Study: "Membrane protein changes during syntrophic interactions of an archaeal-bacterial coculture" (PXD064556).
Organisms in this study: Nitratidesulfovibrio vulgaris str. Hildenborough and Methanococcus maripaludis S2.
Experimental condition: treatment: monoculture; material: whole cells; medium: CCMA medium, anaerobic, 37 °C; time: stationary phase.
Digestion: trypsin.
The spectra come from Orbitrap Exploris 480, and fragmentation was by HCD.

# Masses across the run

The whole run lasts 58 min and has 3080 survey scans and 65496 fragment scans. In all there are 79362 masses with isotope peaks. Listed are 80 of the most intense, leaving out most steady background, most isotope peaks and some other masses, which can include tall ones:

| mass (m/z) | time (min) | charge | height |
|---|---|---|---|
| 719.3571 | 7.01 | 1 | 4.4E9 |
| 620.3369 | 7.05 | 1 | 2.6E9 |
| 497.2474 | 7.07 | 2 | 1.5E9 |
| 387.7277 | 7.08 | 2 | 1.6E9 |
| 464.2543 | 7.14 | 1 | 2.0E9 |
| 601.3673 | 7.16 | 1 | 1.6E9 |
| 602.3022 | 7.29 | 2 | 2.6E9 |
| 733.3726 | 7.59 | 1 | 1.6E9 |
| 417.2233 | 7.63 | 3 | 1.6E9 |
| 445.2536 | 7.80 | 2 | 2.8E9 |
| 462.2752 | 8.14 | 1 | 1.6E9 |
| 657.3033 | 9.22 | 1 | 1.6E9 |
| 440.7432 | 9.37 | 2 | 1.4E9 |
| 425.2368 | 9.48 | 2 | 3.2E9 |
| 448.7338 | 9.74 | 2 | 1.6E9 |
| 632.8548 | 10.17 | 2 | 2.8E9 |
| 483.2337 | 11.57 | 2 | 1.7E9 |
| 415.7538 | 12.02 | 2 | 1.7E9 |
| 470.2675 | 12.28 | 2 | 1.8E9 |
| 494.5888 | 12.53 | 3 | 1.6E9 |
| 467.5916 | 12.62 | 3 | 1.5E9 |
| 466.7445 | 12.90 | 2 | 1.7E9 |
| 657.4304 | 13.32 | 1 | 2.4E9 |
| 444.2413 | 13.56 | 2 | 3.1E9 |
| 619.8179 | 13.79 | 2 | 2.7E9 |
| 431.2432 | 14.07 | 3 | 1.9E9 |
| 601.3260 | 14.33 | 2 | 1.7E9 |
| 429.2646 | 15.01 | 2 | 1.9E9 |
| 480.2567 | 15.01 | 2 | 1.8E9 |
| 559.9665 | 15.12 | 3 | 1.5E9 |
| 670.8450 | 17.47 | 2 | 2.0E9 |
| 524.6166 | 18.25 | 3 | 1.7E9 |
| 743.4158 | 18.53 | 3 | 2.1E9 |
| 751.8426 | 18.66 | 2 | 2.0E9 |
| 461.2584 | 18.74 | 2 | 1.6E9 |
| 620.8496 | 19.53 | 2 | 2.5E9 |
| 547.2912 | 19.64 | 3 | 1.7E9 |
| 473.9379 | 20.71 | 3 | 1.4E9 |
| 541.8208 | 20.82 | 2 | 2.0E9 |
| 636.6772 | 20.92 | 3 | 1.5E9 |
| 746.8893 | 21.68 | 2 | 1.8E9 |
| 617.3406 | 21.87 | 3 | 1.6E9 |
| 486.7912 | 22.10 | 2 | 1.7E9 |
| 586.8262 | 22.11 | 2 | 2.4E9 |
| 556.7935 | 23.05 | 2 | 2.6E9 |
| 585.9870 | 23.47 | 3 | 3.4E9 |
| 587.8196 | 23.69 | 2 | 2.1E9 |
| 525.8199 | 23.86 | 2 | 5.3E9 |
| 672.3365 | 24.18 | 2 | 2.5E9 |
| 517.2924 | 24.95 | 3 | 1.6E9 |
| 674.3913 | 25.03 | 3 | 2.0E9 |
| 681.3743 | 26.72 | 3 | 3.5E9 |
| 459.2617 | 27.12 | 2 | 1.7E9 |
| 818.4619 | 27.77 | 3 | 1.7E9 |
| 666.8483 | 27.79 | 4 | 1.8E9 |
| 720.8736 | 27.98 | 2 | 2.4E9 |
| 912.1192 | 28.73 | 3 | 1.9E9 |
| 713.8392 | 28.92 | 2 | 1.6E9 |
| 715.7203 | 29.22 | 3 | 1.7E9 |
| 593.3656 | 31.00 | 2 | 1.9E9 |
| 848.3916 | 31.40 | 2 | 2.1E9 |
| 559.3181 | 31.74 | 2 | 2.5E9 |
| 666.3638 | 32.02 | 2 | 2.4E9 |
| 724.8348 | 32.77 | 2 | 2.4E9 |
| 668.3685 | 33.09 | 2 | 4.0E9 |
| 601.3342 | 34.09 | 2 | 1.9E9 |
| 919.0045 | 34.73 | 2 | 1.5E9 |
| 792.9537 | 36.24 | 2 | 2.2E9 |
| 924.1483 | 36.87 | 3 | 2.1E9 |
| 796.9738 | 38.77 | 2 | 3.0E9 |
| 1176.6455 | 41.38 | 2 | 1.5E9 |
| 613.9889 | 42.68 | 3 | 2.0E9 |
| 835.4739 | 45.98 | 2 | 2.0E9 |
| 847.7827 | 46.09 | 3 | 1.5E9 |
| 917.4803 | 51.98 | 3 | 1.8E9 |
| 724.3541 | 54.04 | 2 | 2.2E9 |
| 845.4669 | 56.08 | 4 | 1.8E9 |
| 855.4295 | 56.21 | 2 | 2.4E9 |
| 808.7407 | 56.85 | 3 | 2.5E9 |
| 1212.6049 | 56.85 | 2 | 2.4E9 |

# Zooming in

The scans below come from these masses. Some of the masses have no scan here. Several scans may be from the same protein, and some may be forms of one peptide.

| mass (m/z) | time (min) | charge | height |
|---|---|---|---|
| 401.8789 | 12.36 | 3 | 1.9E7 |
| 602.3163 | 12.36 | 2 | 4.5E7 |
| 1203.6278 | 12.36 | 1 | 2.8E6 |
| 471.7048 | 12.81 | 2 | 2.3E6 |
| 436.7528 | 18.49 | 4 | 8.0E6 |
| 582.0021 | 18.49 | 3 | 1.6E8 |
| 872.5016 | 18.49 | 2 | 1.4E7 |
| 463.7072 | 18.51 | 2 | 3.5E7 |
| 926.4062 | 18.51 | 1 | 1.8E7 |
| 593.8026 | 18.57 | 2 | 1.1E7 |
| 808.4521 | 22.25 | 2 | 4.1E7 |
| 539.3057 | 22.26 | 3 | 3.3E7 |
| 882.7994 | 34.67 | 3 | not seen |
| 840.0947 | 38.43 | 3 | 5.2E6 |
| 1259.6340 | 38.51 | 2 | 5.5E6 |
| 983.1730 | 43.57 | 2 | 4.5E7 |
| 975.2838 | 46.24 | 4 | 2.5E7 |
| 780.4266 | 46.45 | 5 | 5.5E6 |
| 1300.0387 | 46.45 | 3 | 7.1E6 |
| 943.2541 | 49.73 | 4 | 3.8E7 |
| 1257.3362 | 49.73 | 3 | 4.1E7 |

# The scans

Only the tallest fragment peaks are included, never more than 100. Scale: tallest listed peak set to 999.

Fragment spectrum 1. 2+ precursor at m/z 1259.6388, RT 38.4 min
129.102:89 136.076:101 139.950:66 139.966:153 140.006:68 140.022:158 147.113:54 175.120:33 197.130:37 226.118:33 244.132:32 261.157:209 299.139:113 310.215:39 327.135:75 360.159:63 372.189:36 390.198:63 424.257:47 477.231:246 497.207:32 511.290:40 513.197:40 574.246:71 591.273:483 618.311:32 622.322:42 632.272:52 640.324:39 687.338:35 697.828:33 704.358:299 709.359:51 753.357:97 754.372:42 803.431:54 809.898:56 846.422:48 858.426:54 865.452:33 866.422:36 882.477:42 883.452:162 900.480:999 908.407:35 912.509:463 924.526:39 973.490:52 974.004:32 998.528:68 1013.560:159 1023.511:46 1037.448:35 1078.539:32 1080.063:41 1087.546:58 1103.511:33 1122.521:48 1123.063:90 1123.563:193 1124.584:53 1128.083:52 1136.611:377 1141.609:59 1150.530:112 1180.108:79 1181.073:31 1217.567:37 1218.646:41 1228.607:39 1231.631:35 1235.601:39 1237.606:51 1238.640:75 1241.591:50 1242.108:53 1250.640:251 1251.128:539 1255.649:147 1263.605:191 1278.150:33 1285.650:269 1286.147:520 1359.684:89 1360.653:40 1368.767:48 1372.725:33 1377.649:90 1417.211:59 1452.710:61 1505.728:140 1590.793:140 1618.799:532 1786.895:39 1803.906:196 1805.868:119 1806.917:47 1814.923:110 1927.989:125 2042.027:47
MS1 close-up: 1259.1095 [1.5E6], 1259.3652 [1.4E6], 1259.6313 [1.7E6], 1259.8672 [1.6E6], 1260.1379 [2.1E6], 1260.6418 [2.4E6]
Interpreted peaks: y1 at 147.113, y2 at 261.157, y3 at 390.198, y4 at 477.231, y5 at 591.273, y6 at 704.358, y7 at 803.431, y8 at 900.480, y9 at 1013.560, y10 at 1141.609, y11 at 1255.649, y12 at 1368.767, y16²⁺ at 912.509, y18²⁺ at 998.528, y19²⁺ at 1080.063, y20²⁺ at 1136.611, b3 at 360.159, b8 at 908.407, b9 at 1037.448, b10 at 1150.530, b11 at 1263.605, b12 at 1377.649, b13 at 1505.728, b13²⁺ at 753.357, b14 at 1618.799, b14²⁺ at 809.898, b15²⁺ at 858.426, b16 at 1814.923, b17 at 1927.989, b18 at 2042.027, y1-H2O at 129.102, y2-NH3 at 244.132, y3-H2O at 372.189, y5-NH3 at 574.246, y6-NH3 at 687.338, y8-H2O at 882.477, y8-NH3 at 883.452, y10-NH3 at 1124.584, y11-NH3 at 1238.640, y20-NH3²⁺ at 1128.083, a10 at 1122.521, a14 at 1590.793, precursor-H2O²⁺ at 1250.640, precursor-NH3²⁺ at 1251.128, internal PV at 197.130, internal LPV at 310.215, internal PVIN at 424.257, internal PVINS at 511.290, imm(Y) at 136.076
Assignment: MDLYGDGREIINQLPVINSENK (confidence 0.99)
Protein: Conserved hypothetical archaeal protein with 2 CBS domains (MMP0407, Q6M064)

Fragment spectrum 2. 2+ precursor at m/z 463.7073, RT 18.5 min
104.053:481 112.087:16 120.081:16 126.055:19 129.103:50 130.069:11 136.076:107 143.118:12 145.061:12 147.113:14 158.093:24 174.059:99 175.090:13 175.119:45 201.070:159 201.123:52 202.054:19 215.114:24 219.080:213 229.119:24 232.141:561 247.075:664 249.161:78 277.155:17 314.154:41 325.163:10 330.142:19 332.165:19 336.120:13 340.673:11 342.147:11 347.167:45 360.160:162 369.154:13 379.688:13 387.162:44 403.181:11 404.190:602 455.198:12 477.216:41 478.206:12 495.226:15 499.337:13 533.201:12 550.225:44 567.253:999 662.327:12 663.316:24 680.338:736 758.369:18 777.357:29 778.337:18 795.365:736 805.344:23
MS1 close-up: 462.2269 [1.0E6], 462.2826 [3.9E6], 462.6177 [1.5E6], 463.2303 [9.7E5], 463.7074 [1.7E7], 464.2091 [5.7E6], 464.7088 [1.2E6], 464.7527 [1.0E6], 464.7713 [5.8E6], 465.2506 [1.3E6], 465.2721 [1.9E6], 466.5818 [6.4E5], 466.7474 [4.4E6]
Interpreted peaks: y1 at 175.119, y2 at 232.141, y3 at 347.167, y4 at 404.190, y5 at 567.253, y6 at 680.338, y6²⁺ at 340.673, y7 at 795.365, b2 at 247.075, b3 at 360.160, y1-NH3 at 158.093, y2-NH3 at 215.114, y3-NH3 at 330.142, y4-NH3 at 387.162, y5-NH3 at 550.225, y6-H2O at 662.327, y6-NH3 at 663.316, y7-H2O at 777.357, y7-NH3 at 778.337, b3-H2O at 342.147, a2 at 219.080, a3 at 332.165, internal DL-CO at 201.123, internal DL at 229.119, internal LY-CO at 249.161, internal LY at 277.155, internal YGD at 336.120, imm(M) at 104.053, imm(R-NH3) at 112.087, imm(Y) at 136.076
Assignment: MDLYGDGR (confidence 0.99)
Protein: Conserved hypothetical archaeal protein with 2 CBS domains (MMP0407, Q6M064)

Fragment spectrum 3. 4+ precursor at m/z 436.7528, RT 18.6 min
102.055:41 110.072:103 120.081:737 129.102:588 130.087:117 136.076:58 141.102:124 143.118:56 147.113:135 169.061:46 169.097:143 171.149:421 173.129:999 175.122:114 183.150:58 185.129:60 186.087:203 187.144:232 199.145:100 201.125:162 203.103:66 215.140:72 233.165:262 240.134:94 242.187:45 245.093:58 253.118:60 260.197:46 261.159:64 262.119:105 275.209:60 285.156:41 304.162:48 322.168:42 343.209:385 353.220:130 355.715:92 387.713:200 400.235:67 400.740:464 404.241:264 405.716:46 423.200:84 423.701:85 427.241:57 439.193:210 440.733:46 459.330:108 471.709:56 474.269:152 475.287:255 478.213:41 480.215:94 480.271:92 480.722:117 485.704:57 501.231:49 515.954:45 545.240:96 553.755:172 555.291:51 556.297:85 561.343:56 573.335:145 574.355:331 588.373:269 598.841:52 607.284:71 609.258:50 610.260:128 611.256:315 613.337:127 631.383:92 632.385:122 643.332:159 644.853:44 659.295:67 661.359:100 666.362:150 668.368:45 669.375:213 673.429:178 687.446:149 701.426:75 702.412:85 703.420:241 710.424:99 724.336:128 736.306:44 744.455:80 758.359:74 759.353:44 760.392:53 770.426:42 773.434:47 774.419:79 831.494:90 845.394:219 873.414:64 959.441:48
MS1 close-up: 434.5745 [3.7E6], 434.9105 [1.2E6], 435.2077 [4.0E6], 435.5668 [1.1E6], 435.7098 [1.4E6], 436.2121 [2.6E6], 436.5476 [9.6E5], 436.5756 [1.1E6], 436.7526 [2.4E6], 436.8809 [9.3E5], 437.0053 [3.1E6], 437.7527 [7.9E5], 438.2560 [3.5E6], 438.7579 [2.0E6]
Interpreted peaks: y1 at 147.113, y2 at 275.209, y4 at 459.330, y5 at 574.355, y6 at 673.429, y7 at 744.455, y8 at 831.494, y12²⁺ at 666.362, y14²⁺ at 773.434, y14³⁺ at 515.954, b2 at 199.145, b12²⁺ at 643.332, y1-H2O at 129.102, y1-NH3 at 130.087, a2 at 171.149, imm(E) at 102.055
Assignment: VVTIKQDESAVDALKK (confidence 0.90)
Protein: Conserved hypothetical archaeal protein with 2 CBS domains (MMP0407, Q6M064)
Another precursor seems to contribute: SIFNSDYHPAR (3+, m/z 436.21): b2 at 201.125, y3 at 343.209, y4 at 480.271, y6 at 758.359, y7 at 845.394

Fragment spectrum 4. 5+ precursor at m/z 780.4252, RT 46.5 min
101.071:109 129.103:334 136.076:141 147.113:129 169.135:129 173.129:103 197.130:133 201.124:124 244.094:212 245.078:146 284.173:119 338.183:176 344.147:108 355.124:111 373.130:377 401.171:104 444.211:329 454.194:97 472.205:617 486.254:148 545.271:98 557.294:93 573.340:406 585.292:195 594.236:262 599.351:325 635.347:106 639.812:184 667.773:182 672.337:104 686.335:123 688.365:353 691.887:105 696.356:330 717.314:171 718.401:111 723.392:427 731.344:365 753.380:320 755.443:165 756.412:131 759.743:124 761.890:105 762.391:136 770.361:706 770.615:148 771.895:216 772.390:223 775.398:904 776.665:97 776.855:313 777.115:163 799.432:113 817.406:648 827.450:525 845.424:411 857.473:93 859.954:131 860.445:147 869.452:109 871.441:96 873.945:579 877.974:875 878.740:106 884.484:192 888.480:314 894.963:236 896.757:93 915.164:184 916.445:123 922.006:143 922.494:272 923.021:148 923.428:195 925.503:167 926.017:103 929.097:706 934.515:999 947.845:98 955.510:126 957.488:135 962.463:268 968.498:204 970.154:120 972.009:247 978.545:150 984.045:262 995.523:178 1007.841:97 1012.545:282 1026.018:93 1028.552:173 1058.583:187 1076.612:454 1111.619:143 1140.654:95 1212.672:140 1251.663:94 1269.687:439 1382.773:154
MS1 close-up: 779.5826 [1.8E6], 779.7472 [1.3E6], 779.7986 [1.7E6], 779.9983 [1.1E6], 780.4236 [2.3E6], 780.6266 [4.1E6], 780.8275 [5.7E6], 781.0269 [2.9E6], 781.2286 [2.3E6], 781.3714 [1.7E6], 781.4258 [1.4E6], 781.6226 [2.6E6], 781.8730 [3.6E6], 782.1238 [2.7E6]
Interpreted peaks: y5 at 573.340, y6 at 688.365, y7 at 775.398, y8 at 888.480, y10 at 1058.583, y17²⁺ at 922.006, y18²⁺ at 978.545, y20²⁺ at 1076.612, b11²⁺ at 639.812, b12²⁺ at 696.356, b13²⁺ at 753.380, b14²⁺ at 817.406, b14³⁺ at 545.271, b15²⁺ at 873.945, b17²⁺ at 972.009, b18²⁺ at 1028.552, internal DGDI at 401.171, internal INSE at 444.211, imm(Q) at 101.071, imm(Y) at 136.076
Assignment: KMDLYGDGREIINQLPVINSENKLVGILSDGDILR (confidence 0.90)
Protein: Conserved hypothetical archaeal protein with 2 CBS domains (MMP0407, Q6M064)

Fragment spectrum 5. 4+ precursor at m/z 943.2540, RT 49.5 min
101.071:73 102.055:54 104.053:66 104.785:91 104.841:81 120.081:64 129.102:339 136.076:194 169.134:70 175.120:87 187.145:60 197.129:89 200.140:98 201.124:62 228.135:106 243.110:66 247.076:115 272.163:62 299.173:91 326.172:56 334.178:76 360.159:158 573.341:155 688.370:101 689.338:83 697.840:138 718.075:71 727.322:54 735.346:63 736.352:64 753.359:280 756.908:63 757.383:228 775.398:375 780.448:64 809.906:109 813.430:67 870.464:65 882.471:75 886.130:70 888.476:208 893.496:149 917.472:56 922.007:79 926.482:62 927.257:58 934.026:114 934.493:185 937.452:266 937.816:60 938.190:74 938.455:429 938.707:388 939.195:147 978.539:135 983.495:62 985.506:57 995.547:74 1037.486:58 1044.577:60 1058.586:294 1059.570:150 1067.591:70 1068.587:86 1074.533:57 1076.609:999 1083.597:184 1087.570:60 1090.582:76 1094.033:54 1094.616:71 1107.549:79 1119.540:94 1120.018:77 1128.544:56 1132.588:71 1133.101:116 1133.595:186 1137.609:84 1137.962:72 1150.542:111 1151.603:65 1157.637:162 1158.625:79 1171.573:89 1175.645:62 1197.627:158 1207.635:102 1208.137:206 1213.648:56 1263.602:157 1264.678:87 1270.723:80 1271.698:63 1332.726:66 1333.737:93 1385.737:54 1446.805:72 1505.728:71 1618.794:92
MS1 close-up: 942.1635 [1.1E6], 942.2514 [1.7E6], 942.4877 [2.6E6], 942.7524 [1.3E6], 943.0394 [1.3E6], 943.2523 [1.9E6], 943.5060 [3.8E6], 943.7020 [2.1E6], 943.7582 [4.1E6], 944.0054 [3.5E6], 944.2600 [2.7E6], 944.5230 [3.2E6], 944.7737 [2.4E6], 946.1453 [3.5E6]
Against scan 4, the neutral mass is about 128.10 Da lighter. Recurring here: that scan's y5, y6, y7, y8, y10, y17²⁺, y18²⁺ and y20²⁺. Moved by the same mass, divided by the ion's charge: that scan's b13²⁺ to 689.338 (b12²⁺ here), b14²⁺ to 753.359 (b13²⁺ here), b15²⁺ to 809.906 (b14²⁺ here).
Interpreted peaks: y1 at 175.120, y5 at 573.341, y6 at 688.370, y7 at 775.398, y8 at 888.476, y10 at 1058.586, y11 at 1157.637, y12 at 1270.723, y17²⁺ at 922.007, y18²⁺ at 978.539, y20²⁺ at 1076.609, y20³⁺ at 718.075, y31³⁺ at 1137.609, y33³⁺ at 1213.648, b2 at 247.076, b3 at 360.159, b10 at 1150.542, b11 at 1263.602, b12²⁺ at 689.338, b13 at 1505.728, b13²⁺ at 753.359, b14 at 1618.794, b14²⁺ at 809.906, y7-H2O at 757.383, y8-H2O at 870.464, y20-H2O²⁺ at 1067.591, internal LYG at 334.178, imm(Q) at 101.071, imm(E) at 102.055, imm(M) at 104.053, imm(Y) at 136.076
Assignment: MDLYGDGREIINQLPVINSENKLVGILSDGDILR (confidence 0.99)
Protein: Conserved hypothetical archaeal protein with 2 CBS domains (MMP0407, Q6M064)

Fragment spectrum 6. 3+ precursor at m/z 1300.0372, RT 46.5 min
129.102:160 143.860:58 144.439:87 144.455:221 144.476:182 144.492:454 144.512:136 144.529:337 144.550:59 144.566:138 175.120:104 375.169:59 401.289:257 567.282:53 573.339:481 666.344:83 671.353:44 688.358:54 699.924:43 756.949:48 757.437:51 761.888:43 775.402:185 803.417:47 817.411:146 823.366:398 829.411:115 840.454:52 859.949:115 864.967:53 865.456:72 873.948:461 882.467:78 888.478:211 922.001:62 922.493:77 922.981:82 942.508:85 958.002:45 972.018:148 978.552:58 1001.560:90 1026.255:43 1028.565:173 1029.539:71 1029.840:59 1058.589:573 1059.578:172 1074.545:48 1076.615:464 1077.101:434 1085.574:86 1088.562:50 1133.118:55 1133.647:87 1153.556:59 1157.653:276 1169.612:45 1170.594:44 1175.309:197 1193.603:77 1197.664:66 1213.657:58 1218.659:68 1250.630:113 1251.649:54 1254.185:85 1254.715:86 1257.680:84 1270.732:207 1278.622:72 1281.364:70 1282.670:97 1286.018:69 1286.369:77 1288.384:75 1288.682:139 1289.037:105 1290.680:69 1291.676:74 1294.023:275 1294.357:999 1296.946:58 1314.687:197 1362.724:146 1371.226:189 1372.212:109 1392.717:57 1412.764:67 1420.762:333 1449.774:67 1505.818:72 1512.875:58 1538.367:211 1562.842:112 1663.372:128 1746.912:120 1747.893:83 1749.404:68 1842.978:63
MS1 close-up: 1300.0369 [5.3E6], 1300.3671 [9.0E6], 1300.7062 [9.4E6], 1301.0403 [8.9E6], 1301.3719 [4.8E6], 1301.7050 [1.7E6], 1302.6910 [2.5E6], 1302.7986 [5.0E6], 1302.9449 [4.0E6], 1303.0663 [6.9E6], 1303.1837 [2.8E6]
Same neutral mass as scan 4, at another charge and at about the same time. Recurring here: scan 4's y5, y6, y7, y8, y10, y17²⁺, y18²⁺ and y20²⁺.
Interpreted peaks: y1 at 175.120, y3 at 401.289, y5 at 573.339, y6 at 688.358, y7 at 775.402, y8 at 888.478, y9 at 1001.560, y10 at 1058.589, y11 at 1157.653, y12 at 1270.732, y13²⁺ at 699.924, y14 at 1512.875, y14²⁺ at 756.949, y16²⁺ at 864.967, y17 at 1842.978, y17²⁺ at 922.001, y18²⁺ at 978.552, y20²⁺ at 1076.615, y23²⁺ at 1254.185, y28²⁺ at 1538.367, y32³⁺ at 1175.309, y33³⁺ at 1213.657, b3 at 375.169, b7 at 823.366, b11 at 1278.622, b14²⁺ at 817.411, b15 at 1746.912, b15²⁺ at 873.948, b17²⁺ at 972.018, b18²⁺ at 1028.565, b19²⁺ at 1085.574, b21²⁺ at 1193.603, b22²⁺ at 1250.630, b23²⁺ at 1314.687, b24²⁺ at 1371.226, b25²⁺ at 1420.762, b27²⁺ at 1505.818, b30²⁺ at 1663.372, b32²⁺ at 1749.404, b24-NH3²⁺ at 1362.724, precursor-H2O³⁺ at 1294.023, precursor-NH3³⁺ at 1294.357
Assignment: KMDLYGDGREIINQLPVINSENKLVGILSDGDILR (confidence 0.99)
Protein: Conserved hypothetical archaeal protein with 2 CBS domains (MMP0407, Q6M064)

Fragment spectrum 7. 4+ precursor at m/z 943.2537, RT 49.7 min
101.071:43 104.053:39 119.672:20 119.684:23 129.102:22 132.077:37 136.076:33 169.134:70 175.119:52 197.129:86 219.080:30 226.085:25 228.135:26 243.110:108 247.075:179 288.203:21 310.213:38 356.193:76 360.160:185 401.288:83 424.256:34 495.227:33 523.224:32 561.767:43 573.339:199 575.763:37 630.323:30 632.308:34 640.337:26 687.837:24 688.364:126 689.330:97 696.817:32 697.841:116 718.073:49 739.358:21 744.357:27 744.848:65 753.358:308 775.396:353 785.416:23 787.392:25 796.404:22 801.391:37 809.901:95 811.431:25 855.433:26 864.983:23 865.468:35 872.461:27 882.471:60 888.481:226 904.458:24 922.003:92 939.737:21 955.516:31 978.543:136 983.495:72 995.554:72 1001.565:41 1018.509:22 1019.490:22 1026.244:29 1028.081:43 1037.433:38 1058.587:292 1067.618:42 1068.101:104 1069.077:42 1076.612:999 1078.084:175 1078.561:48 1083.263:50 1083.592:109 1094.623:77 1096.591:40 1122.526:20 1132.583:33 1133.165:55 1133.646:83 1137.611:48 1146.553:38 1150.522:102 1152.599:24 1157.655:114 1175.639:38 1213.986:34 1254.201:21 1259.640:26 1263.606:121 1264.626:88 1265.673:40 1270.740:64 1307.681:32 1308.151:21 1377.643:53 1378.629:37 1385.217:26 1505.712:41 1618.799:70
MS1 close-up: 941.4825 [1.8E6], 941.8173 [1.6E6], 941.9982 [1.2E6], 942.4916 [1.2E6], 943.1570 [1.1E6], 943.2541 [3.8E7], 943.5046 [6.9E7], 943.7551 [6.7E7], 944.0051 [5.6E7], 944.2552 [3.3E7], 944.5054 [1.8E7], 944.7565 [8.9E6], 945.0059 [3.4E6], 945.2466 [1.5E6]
Same precursor as scan 5 and at about the same time. The peaks in common include that scan's y10, y11, y12, y17²⁺, y18²⁺, y20²⁺, y20³⁺ and y31³⁺.
Interpreted peaks: y1 at 175.119, y2 at 288.203, y3 at 401.288, y5 at 573.339, y6 at 688.364, y7 at 775.396, y8 at 888.481, y9 at 1001.565, y10 at 1058.587, y11 at 1157.655, y12 at 1270.740, y16²⁺ at 864.983, y17²⁺ at 922.003, y18²⁺ at 978.543, y19²⁺ at 1028.081, y20²⁺ at 1076.612, y20³⁺ at 718.073, y23²⁺ at 1254.201, y30³⁺ at 1083.263, y31³⁺ at 1137.611, b2 at 247.075, b3 at 360.160, b4 at 523.224, b9 at 1037.433, b10 at 1150.522, b10²⁺ at 575.763, b11 at 1263.606, b11²⁺ at 632.308, b12 at 1377.643, b12²⁺ at 689.330, b13 at 1505.712, b13²⁺ at 753.358, b14 at 1618.799, b14²⁺ at 809.901, b25²⁺ at 1385.217, y20-NH3²⁺ at 1068.101, b13-H2O²⁺ at 744.357, b13-NH3²⁺ at 744.848, b14-NH3²⁺ at 801.391, a2 at 219.080, a4 at 495.227, a10 at 1122.526, internal PV-CO at 169.134, internal PV at 197.129, internal IN at 228.135, internal NQ at 243.110, internal LPV at 310.213, internal INQ at 356.193, internal PVIN at 424.256, internal PVINSE at 640.337, imm(Q) at 101.071, imm(M) at 104.053, imm(Y) at 136.076, y30³⁺ M+1 at 1083.592
Assignment: MDLYGDGREIINQLPVINSENKLVGILSDGDILR (confidence 0.99)
Protein: Conserved hypothetical archaeal protein with 2 CBS domains (MMP0407, Q6M064)

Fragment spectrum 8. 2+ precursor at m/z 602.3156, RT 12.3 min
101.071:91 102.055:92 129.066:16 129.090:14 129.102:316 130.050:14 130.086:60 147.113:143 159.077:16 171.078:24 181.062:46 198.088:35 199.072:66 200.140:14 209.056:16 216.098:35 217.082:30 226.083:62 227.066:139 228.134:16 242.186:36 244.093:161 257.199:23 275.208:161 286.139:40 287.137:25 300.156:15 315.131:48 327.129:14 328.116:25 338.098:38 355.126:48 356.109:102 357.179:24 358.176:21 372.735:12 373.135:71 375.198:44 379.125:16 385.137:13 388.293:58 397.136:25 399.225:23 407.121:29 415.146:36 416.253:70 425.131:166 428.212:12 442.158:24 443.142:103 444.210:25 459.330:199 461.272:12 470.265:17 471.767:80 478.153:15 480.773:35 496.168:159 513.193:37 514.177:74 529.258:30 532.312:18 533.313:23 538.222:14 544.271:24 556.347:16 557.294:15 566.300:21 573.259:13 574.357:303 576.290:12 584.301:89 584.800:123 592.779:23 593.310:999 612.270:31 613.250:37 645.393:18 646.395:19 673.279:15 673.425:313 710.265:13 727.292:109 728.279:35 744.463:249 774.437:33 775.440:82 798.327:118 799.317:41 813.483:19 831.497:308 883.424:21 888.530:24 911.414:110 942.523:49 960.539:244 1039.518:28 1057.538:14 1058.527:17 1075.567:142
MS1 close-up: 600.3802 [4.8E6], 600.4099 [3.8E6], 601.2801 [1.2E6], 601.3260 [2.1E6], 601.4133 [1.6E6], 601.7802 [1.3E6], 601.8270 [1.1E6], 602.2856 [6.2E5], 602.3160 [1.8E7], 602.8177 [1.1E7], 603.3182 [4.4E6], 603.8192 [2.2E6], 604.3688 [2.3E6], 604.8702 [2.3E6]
Relative to scan 3, the neutral mass is about 540.37 Da lighter. Recurring here: scan 3's y1, y2, y4, y5, y6, y7 and y8.
Interpreted peaks: y1 at 147.113, y2 at 275.208, y3 at 388.293, y4 at 459.330, y5 at 574.357, y6 at 673.425, y7 at 744.463, y7²⁺ at 372.735, y8 at 831.497, y8²⁺ at 416.253, y9 at 960.539, y9²⁺ at 480.773, y10 at 1075.567, b2 at 244.093, b3 at 373.135, b10²⁺ at 529.258, y1-H2O at 129.102, y1-NH3 at 130.086, y2-H2O at 257.199, y5-H2O at 556.347, y8-H2O at 813.483, y9-H2O at 942.523, y9-H2O²⁺ at 471.767, b2-H2O at 226.083, b2-NH3 at 227.066, b3-H2O at 355.126, b3-NH3 at 356.109, b4-H2O at 442.158, b4-NH3 at 443.142, b5-H2O at 513.193, b5-NH3 at 514.177, b6-H2O at 612.270, b6-NH3 at 613.250, b7-H2O at 727.292, b7-NH3 at 728.279, b8-H2O at 798.327, b8-NH3 at 799.317, b9-H2O at 911.414, a1 at 101.071, a2 at 216.098, precursor-H2O²⁺ at 593.310, internal SA at 159.077, internal ES-H2O at 199.072, internal ES at 217.082, internal LK at 242.186, internal AVD at 286.139, internal DAL at 300.156, internal AVDA at 357.179, internal VDAL at 399.225, imm(E) at 102.055
Assignment: QDESAVDALKK (confidence 0.99)
Protein: Conserved hypothetical archaeal protein with 2 CBS domains (MMP0407, Q6M064)

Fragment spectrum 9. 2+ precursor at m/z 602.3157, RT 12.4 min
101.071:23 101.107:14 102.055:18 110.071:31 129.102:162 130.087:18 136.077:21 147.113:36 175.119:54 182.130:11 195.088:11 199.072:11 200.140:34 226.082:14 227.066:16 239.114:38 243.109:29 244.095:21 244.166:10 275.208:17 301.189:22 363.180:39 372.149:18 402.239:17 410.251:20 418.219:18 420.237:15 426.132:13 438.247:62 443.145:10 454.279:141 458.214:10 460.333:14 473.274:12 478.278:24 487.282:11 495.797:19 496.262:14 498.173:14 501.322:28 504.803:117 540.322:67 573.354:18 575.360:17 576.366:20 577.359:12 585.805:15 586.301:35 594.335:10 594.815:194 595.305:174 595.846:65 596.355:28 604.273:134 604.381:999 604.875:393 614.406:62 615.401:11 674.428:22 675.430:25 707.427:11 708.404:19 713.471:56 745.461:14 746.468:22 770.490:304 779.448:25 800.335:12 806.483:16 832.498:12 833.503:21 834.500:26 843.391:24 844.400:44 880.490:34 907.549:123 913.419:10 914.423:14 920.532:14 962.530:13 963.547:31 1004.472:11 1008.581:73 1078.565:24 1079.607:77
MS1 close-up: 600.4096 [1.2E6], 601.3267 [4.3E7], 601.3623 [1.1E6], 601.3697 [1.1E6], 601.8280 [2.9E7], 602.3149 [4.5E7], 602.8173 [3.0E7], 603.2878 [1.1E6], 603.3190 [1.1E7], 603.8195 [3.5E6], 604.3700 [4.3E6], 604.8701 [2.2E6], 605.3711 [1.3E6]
The same precursor as scan 8 and at about the same time. The peaks in common include that scan's b2, y1 and y2.
Interpreted peaks: y1 at 147.113, y2 at 275.208, b2 at 244.095, y1-H2O at 129.102, y1-NH3 at 130.087, b2-H2O at 226.082, b2-NH3 at 227.066, b4-NH3 at 443.145, a1 at 101.071, imm(K) at 101.107, imm(E) at 102.055
Assignment: QDESAVDALKK (confidence 0.90)
Protein: Conserved hypothetical archaeal protein with 2 CBS domains (MMP0407, Q6M064)

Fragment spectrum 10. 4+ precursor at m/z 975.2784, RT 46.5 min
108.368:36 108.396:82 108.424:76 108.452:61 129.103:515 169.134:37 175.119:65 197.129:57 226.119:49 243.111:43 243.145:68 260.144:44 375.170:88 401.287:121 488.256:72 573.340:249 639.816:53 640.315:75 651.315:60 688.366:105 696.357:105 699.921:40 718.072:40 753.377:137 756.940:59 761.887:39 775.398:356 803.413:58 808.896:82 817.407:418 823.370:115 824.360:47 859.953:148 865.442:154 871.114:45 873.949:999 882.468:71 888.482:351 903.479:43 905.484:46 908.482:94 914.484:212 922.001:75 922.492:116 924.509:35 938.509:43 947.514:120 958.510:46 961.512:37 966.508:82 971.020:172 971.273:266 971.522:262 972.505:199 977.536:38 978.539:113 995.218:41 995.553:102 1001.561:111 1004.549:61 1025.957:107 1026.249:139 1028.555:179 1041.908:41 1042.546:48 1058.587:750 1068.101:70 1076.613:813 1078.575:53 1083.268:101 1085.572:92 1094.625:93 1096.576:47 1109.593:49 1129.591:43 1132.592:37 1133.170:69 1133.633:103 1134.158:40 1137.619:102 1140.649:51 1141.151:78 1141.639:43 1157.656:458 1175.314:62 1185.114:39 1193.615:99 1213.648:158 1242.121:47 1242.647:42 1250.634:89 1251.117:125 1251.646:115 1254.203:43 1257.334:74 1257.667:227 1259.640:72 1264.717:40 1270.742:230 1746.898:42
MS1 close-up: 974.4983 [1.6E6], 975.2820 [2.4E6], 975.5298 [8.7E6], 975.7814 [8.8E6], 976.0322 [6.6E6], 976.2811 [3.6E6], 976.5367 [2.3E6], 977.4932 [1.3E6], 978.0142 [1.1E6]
The same neutral mass as scan 4, at another charge and at about the same time. Shared peaks include scan 4's y5, y6, y7, y8, y10, y17²⁺, y18²⁺ and y20²⁺.
Interpreted peaks: y1 at 175.119, y3 at 401.287, y5 at 573.340, y6 at 688.366, y7 at 775.398, y8 at 888.482, y9 at 1001.561, y10 at 1058.587, y11 at 1157.656, y12 at 1270.742, y13²⁺ at 699.921, y14²⁺ at 756.940, y17²⁺ at 922.001, y18²⁺ at 978.539, y20²⁺ at 1076.613, y20³⁺ at 718.072, y23²⁺ at 1254.203, y30³⁺ at 1083.268, y31³⁺ at 1137.619, y32³⁺ at 1175.314, y33³⁺ at 1213.648, y34³⁺ at 1257.334, b2 at 260.144, b3 at 375.170, b4 at 488.256, b5 at 651.315, b7 at 823.370, b11²⁺ at 639.816, b12²⁺ at 696.357, b13²⁺ at 753.377, b14²⁺ at 817.407, b15 at 1746.898, b15²⁺ at 873.949, b18²⁺ at 1028.555, b19²⁺ at 1085.572, b21²⁺ at 1193.615, b22²⁺ at 1250.634, b24³⁺ at 914.484, b25³⁺ at 947.514, b26³⁺ at 966.508, b28³⁺ at 1041.908, y20-NH3²⁺ at 1068.101, b14-NH3²⁺ at 808.896, b15-NH3²⁺ at 865.442, b21-NH3²⁺ at 1185.114, b22-NH3²⁺ at 1242.121, precursor-NH3⁴⁺ at 971.020, internal PV-CO at 169.134, internal PV at 197.129, internal NQ at 243.111, internal NK at 243.145, b11²⁺ M+1 at 640.315, precursor-NH3⁴⁺ M+1 at 971.273, precursor-NH3⁴⁺ M+2 at 971.522, y34³⁺ M+1 at 1257.667
Assignment: KMDLYGDGREIINQLPVINSENKLVGILSDGDILR (confidence 0.99)
Protein: Conserved hypothetical archaeal protein with 2 CBS domains (MMP0407, Q6M064)

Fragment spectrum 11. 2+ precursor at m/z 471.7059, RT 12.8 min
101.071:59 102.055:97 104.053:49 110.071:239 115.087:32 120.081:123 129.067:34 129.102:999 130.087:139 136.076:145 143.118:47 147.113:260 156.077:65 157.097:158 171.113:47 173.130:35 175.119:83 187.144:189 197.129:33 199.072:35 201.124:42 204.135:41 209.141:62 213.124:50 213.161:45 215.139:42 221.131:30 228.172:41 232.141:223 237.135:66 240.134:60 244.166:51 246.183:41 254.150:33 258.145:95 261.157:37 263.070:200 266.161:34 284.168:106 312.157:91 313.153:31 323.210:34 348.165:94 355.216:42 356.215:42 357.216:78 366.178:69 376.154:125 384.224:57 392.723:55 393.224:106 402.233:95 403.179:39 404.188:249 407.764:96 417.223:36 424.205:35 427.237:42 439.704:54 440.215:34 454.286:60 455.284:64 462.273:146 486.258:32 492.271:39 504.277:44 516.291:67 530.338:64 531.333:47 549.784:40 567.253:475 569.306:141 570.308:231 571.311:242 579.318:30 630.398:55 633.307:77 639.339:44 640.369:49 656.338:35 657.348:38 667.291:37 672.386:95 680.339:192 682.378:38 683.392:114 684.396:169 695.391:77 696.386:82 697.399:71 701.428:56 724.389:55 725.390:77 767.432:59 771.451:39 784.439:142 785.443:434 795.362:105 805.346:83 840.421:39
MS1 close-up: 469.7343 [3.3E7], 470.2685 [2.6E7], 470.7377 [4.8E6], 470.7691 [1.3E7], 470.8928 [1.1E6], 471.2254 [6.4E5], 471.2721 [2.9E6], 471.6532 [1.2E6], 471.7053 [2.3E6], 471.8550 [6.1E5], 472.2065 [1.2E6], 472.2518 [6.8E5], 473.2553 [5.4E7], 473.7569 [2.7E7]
Compared with scan 2, the neutral mass is about 16.00 Da heavier. Recurring here: that scan's y1, y2, y4, y5, y6 and y7. Shifted by that mass: scan 2's b2 to 263.070, b3 to 376.154.
Interpreted peaks: y1 at 175.119, y2 at 232.141, y4 at 404.188, y5 at 567.253, y6 at 680.339, y7 at 795.362, b2 at 263.070, b3 at 376.154, b2-CH4SO at 199.072, b3-CH4SO at 312.157, precursor-CH4SO²⁺ at 439.704, imm(M) at 104.053, imm(Y) at 136.076
Assignment: M[Oxidation]DLYGDGR (confidence 0.99)
Protein: Conserved hypothetical archaeal protein with 2 CBS domains (MMP0407, Q6M064)

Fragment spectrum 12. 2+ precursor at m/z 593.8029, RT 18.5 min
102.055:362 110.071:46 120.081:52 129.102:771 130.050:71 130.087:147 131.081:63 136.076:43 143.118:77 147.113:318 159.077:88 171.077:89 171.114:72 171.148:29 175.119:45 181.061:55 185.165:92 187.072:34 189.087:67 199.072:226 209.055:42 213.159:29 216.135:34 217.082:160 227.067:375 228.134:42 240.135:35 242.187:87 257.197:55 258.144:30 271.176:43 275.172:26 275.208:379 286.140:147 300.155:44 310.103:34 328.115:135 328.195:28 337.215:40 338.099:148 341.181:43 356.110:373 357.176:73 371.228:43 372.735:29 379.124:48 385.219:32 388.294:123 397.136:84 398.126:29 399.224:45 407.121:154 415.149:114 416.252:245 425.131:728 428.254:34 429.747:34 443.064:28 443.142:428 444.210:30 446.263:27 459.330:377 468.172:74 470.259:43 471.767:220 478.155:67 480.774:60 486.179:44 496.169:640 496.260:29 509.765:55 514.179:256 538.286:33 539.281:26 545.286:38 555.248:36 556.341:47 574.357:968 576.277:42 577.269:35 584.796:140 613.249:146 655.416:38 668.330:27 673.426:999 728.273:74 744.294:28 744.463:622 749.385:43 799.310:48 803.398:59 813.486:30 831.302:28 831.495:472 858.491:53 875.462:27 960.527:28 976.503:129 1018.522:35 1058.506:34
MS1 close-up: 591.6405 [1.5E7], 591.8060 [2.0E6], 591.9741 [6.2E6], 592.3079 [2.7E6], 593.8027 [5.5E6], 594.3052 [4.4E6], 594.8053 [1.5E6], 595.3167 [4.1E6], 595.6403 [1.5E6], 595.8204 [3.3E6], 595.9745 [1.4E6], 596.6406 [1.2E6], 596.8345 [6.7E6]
Compared with scan 8, the neutral mass is about 17.03 Da lighter. Shared peaks include scan 8's y4, y5, y6, y7, y7²⁺, y8, y8²⁺ and y9²⁺. Shifted by that mass: scan 8's b2 to 227.067, b3 to 356.110.
Interpreted peaks: y1 at 147.113, y2 at 275.208, y3 at 388.294, y4 at 459.330, y5 at 574.357, y6 at 673.426, y6²⁺ at 337.215, y7 at 744.463, y7²⁺ at 372.735, y8 at 831.495, y8²⁺ at 416.252, y9²⁺ at 480.774, y10²⁺ at 538.286, b2 at 227.067, b3 at 356.110, b4 at 443.142, b5 at 514.179, b6 at 613.249, b7 at 728.273, b8 at 799.310, y1-H2O at 129.102, y1-NH3 at 130.087, y2-H2O at 257.197, y5-H2O at 556.341, y6-H2O at 655.416, y8-H2O at 813.486, y9-H2O²⁺ at 471.767, b2-H2O at 209.055, b3-H2O at 338.099, b4-H2O at 425.131, b5-H2O at 496.169, a2 at 199.072, a3 at 328.115, a4 at 415.149, precursor-H2O²⁺ at 584.796, internal SA-CO at 131.081, internal AV-CO at 143.118, internal SA at 159.077, internal AV at 171.114, internal DA at 187.072, internal ES-CO at 189.087, internal ES at 217.082, internal SAV-H2O at 240.135, internal LK at 242.187, internal SAV at 258.144, internal AVD at 286.140, internal DAL at 300.155, internal AVDA at 357.176, internal VDAL at 399.224, internal DALK at 428.254, imm(E) at 102.055
Assignment: [Gln->pyro-Glu]-QDESAVDALKK (confidence 0.99)
Protein: Conserved hypothetical archaeal protein with 2 CBS domains (MMP0407, Q6M064)

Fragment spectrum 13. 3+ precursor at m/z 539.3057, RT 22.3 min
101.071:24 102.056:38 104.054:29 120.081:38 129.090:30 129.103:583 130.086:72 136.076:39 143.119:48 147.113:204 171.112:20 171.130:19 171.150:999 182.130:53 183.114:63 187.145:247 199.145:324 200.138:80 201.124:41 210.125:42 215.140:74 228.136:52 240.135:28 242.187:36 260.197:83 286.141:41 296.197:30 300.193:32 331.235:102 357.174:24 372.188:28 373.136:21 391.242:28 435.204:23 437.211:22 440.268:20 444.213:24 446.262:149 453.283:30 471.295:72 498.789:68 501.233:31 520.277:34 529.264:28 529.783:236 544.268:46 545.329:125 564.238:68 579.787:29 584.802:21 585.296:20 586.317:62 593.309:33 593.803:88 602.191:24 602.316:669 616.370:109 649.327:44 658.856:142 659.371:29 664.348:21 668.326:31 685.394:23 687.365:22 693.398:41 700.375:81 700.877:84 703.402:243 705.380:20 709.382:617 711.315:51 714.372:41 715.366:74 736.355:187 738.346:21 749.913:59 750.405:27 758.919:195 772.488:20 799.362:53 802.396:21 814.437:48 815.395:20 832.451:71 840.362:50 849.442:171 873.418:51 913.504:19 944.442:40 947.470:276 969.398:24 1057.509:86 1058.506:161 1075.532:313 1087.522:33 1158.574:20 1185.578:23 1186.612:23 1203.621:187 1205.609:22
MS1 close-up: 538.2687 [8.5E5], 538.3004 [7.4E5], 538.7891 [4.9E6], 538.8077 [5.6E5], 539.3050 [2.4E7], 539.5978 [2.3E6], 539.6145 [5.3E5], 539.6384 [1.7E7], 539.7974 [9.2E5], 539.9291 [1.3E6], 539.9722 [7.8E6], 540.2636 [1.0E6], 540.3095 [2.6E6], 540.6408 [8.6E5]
Against scan 3, the neutral mass is about 128.09 Da lighter. Shared peaks include that scan's b2 and y1. Shifted by that mass: that scan's y4 to 331.235 (y3 here), y5 to 446.262 (y4 here), y6 to 545.329 (y5 here), y7 to 616.370 (y6 here), y8 to 703.402 (y7 here).
Interpreted peaks: y1 at 147.113, y2 at 260.197, y3 at 331.235, y4 at 446.262, y5 at 545.329, y6 at 616.370, y7 at 703.402, y8 at 832.451, y9 at 947.470, y10 at 1075.532, y11 at 1203.621, y11²⁺ at 602.316, y12²⁺ at 658.856, y13²⁺ at 709.382, y14²⁺ at 758.919, b2 at 199.145, b3 at 300.193, b8 at 913.504, y1-H2O at 129.103, y1-NH3 at 130.086, y2-H2O at 242.187, y7-H2O at 685.394, y8-H2O at 814.437, y10-H2O at 1057.509, y10-NH3 at 1058.506, y10-H2O²⁺ at 529.264, y11-NH3 at 1186.612, y11-H2O²⁺ at 593.309, y11-NH3²⁺ at 593.803, y13-H2O²⁺ at 700.375, y13-NH3²⁺ at 700.877, y14-H2O²⁺ at 749.913, y14-NH3²⁺ at 750.405, a2 at 171.150, internal AV-CO at 143.119, internal AV at 171.112, internal VT-H2O at 183.114, internal TI-CO at 187.145, internal VT at 201.124, internal TI at 215.140, internal AVD at 286.141, internal KQD at 372.188, internal QDE at 373.136, internal TIKQ at 471.295, internal KQDE at 501.233, imm(Q) at 101.071, imm(E) at 102.056
Assignment: VVTIKQDESAVDALK (confidence 0.99)
Protein: Conserved hypothetical archaeal protein with 2 CBS domains (MMP0407, Q6M064)
Another precursor seems to contribute: QVLSEEMIK (2+, m/z 538.79): b2 at 228.136, y3 at 391.242, y4 at 520.277, y5 at 649.327, y6 at 736.355, y7 at 849.442

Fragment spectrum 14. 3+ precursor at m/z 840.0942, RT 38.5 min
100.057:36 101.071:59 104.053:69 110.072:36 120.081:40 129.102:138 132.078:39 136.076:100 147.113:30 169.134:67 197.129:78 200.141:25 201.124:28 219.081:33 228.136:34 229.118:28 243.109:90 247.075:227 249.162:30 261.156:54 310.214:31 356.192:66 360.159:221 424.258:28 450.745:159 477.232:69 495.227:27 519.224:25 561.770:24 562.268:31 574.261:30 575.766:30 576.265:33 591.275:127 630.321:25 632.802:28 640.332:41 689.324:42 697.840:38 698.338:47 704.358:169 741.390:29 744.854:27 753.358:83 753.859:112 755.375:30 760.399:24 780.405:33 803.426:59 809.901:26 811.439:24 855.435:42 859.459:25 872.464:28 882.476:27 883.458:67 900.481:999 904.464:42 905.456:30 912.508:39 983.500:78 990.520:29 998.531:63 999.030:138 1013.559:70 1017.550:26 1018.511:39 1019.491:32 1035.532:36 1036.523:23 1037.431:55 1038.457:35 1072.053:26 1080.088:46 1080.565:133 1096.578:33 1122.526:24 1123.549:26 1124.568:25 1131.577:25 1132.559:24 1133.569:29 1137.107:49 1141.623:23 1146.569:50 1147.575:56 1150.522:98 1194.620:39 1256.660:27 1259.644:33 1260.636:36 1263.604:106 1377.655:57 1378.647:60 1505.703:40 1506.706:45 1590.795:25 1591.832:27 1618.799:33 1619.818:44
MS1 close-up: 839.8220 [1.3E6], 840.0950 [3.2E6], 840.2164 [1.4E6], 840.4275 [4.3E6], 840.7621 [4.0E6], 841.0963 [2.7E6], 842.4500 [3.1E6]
The same neutral mass as scan 1, in a different charge state and at about the same time. Shared peaks include scan 1's y5, y6, y7, y8, y9, y10, y16²⁺ and y18²⁺.
Interpreted peaks: y1 at 147.113, y2 at 261.156, y4 at 477.232, y5 at 591.275, y6 at 704.358, y7 at 803.426, y8 at 900.481, y8²⁺ at 450.745, y9 at 1013.559, y10 at 1141.623, y16²⁺ at 912.508, y18²⁺ at 998.531, b2 at 247.075, b3 at 360.159, b9 at 1037.431, b9²⁺ at 519.224, b10 at 1150.522, b10²⁺ at 575.766, b11 at 1263.604, b12 at 1377.655, b12²⁺ at 689.324, b13 at 1505.703, b13²⁺ at 753.358, b14 at 1618.799, b14²⁺ at 809.901, y1-H2O at 129.102, y8-H2O at 882.476, y8-NH3 at 883.458, a2 at 219.081, a10 at 1122.526, a14 at 1590.795, precursor²⁺ at 1259.644, internal PV-CO at 169.134, internal PV at 197.129, internal IN-CO at 200.141, internal DL-CO at 201.124, internal IN at 228.136, internal DL at 229.118, internal NQ at 243.109, internal LPV at 310.214, internal INQ at 356.192, internal PVIN at 424.258, internal PVINSE at 640.332, imm(Q) at 101.071, imm(M) at 104.053, imm(Y) at 136.076, b10²⁺ M+1 at 576.265, b13²⁺ M+1 at 753.859, y18²⁺ M+1 at 999.030, b12 M+1 at 1378.647, b13 M+1 at 1506.706
Assignment: MDLYGDGREIINQLPVINSENK (confidence 0.99)
Protein: Conserved hypothetical archaeal protein with 2 CBS domains (MMP0407, Q6M064)

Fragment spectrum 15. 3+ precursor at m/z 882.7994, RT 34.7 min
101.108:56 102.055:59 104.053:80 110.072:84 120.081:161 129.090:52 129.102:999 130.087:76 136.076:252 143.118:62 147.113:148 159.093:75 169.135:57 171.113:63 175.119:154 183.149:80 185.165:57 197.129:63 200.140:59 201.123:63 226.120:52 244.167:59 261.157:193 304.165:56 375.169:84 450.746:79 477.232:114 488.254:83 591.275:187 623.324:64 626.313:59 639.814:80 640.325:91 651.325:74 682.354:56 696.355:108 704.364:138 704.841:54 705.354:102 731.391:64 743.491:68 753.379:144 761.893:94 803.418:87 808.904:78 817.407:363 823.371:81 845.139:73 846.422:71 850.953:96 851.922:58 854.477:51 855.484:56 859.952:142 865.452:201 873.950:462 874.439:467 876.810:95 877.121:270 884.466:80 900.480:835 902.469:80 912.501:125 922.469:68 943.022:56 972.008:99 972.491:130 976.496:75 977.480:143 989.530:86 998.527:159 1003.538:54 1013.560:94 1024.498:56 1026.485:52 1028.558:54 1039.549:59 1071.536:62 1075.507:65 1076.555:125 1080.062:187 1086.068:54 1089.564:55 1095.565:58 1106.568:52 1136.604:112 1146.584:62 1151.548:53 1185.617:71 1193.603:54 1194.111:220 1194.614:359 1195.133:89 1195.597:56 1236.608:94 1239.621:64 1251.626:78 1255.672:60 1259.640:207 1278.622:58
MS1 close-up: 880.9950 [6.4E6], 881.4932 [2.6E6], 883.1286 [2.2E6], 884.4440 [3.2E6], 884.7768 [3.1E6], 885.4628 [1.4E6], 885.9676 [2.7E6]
Relative to scan 1, the neutral mass is about 128.11 Da heavier. The peaks in common include that scan's y7, y8, y9, y11, y16²⁺, y18²⁺, y19²⁺ and y20²⁺. Shifted by that mass, divided by the ion's charge: scan 1's b10 to 1278.622 (b11 here), b13²⁺ to 817.407 (b14²⁺ here), b14²⁺ to 873.950 (b15²⁺ here), b15²⁺ to 922.469 (b16²⁺ here).
Interpreted peaks: y1 at 147.113, y2 at 261.157, y4 at 477.232, y5 at 591.275, y6 at 704.364, y7 at 803.418, y8 at 900.480, y8²⁺ at 450.746, y9 at 1013.560, y11 at 1255.672, y16²⁺ at 912.501, y18²⁺ at 998.527, y19²⁺ at 1080.062, y20²⁺ at 1136.604, y21²⁺ at 1194.111, y22²⁺ at 1259.640, b3 at 375.169, b4 at 488.254, b5 at 651.325, b7 at 823.371, b11 at 1278.622, b11²⁺ at 639.814, b12²⁺ at 696.355, b13²⁺ at 753.379, b14²⁺ at 817.407, b15²⁺ at 873.950, b16²⁺ at 922.469, b17²⁺ at 972.008, b18²⁺ at 1028.558, b21²⁺ at 1193.603, y1-H2O at 129.102, y1-NH3 at 130.087, y18-H2O²⁺ at 989.530, y19-NH3²⁺ at 1071.536, y21-NH3²⁺ at 1185.617, b14-NH3²⁺ at 808.904, b19-H2O²⁺ at 1076.555, a1 at 101.108, a5 at 623.324, precursor-NH3³⁺ at 877.121, internal PV-CO at 169.135, internal PV at 197.129, imm(E) at 102.055, imm(M) at 104.053, imm(Y) at 136.076, y21²⁺ M+1 at 1194.614
Assignment: KMDLYGDGREIINQLPVINSENK (confidence 0.90)
Protein: Conserved hypothetical archaeal protein with 2 CBS domains (MMP0407, Q6M064)

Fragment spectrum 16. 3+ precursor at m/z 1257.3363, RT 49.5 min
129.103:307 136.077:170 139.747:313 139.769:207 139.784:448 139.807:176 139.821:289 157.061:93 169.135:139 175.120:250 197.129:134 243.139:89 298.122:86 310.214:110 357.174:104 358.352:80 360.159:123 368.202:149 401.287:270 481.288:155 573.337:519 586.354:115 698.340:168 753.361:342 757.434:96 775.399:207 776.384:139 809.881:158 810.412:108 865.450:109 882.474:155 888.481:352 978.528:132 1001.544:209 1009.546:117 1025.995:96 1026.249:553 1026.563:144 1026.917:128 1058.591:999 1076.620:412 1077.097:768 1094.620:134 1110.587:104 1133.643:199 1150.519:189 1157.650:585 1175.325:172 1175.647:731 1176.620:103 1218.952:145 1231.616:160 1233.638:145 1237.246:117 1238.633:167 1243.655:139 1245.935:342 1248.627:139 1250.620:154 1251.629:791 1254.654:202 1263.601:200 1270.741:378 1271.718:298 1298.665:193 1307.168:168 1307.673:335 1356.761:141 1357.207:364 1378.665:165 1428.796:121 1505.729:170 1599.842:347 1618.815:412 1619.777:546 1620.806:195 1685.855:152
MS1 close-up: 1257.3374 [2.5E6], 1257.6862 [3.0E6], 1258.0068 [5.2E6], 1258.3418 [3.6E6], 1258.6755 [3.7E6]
Same neutral mass as scan 5, at another charge and at about the same time. Recurring here: scan 5's y5, y7, y8, y10, y11, y12, y18²⁺ and y20²⁺.
Interpreted peaks: y1 at 175.120, y3 at 401.287, y5 at 573.337, y7 at 775.399, y8 at 888.481, y9 at 1001.544, y10 at 1058.591, y11 at 1157.650, y12 at 1270.741, y18²⁺ at 978.528, y20²⁺ at 1076.620, b3 at 360.159, b10 at 1150.519, b11 at 1263.601, b13 at 1505.729, b13²⁺ at 753.361, b14 at 1618.815, b22²⁺ at 1250.620, b23²⁺ at 1307.168, b23-NH3²⁺ at 1298.665, internal LPV at 310.214, imm(Y) at 136.077, b23²⁺ M+1 at 1307.673
Assignment: MDLYGDGREIINQLPVINSENKLVGILSDGDILR (confidence 0.90)
Protein: Conserved hypothetical archaeal protein with 2 CBS domains (MMP0407, Q6M064)

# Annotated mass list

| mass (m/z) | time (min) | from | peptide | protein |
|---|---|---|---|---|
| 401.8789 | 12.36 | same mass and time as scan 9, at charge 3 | QDESAVDALKK | Conserved hypothetical archaeal protein with 2 CBS domains (Q6M064) |
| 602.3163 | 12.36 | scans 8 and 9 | QDESAVDALKK | Conserved hypothetical archaeal protein with 2 CBS domains (Q6M064) |
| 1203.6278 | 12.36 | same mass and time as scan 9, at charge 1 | QDESAVDALKK | Conserved hypothetical archaeal protein with 2 CBS domains (Q6M064) |
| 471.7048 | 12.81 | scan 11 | M[Oxidation]DLYGDGR | Conserved hypothetical archaeal protein with 2 CBS domains (Q6M064) |
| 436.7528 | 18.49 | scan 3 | VVTIKQDESAVDALKK | Conserved hypothetical archaeal protein with 2 CBS domains (Q6M064) |
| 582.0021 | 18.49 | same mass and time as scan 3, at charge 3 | VVTIKQDESAVDALKK | Conserved hypothetical archaeal protein with 2 CBS domains (Q6M064) |
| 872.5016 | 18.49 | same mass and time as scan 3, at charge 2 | VVTIKQDESAVDALKK | Conserved hypothetical archaeal protein with 2 CBS domains (Q6M064) |
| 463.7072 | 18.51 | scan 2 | MDLYGDGR | Conserved hypothetical archaeal protein with 2 CBS domains (Q6M064) |
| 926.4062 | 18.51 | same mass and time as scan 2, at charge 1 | MDLYGDGR | Conserved hypothetical archaeal protein with 2 CBS domains (Q6M064) |
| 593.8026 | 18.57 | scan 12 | [Gln->pyro-Glu]-QDESAVDALKK | Conserved hypothetical archaeal protein with 2 CBS domains (Q6M064) |
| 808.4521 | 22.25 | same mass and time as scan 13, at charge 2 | VVTIKQDESAVDALK | Conserved hypothetical archaeal protein with 2 CBS domains (Q6M064) |
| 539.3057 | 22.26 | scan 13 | VVTIKQDESAVDALK | Conserved hypothetical archaeal protein with 2 CBS domains (Q6M064) |
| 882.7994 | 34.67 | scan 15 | KMDLYGDGREIINQLPVINSENK | Conserved hypothetical archaeal protein with 2 CBS domains (Q6M064) |
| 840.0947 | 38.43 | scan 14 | MDLYGDGREIINQLPVINSENK | Conserved hypothetical archaeal protein with 2 CBS domains (Q6M064) |
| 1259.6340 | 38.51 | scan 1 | MDLYGDGREIINQLPVINSENK | Conserved hypothetical archaeal protein with 2 CBS domains (Q6M064) |
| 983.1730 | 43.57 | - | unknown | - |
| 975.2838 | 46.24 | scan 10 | KMDLYGDGREIINQLPVINSENKLVGILSDGDILR | Conserved hypothetical archaeal protein with 2 CBS domains (Q6M064) |
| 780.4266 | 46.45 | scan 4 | KMDLYGDGREIINQLPVINSENKLVGILSDGDILR | Conserved hypothetical archaeal protein with 2 CBS domains (Q6M064) |
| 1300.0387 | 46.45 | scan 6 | KMDLYGDGREIINQLPVINSENKLVGILSDGDILR | Conserved hypothetical archaeal protein with 2 CBS domains (Q6M064) |
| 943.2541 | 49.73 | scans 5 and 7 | MDLYGDGREIINQLPVINSENKLVGILSDGDILR | Conserved hypothetical archaeal protein with 2 CBS domains (Q6M064) |
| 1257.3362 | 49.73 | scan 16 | MDLYGDGREIINQLPVINSENKLVGILSDGDILR | Conserved hypothetical archaeal protein with 2 CBS domains (Q6M064) |

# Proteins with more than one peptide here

- Scans 1, 2, 3, 4, 5, 6, 7, 8, 9, 10, 11, 12, 13, 14, 15 and 16: 8 peptides of Conserved hypothetical archaeal protein with 2 CBS domains (MMP0407, Q6M064). These scans cover residues 82-131 of its 137 residues.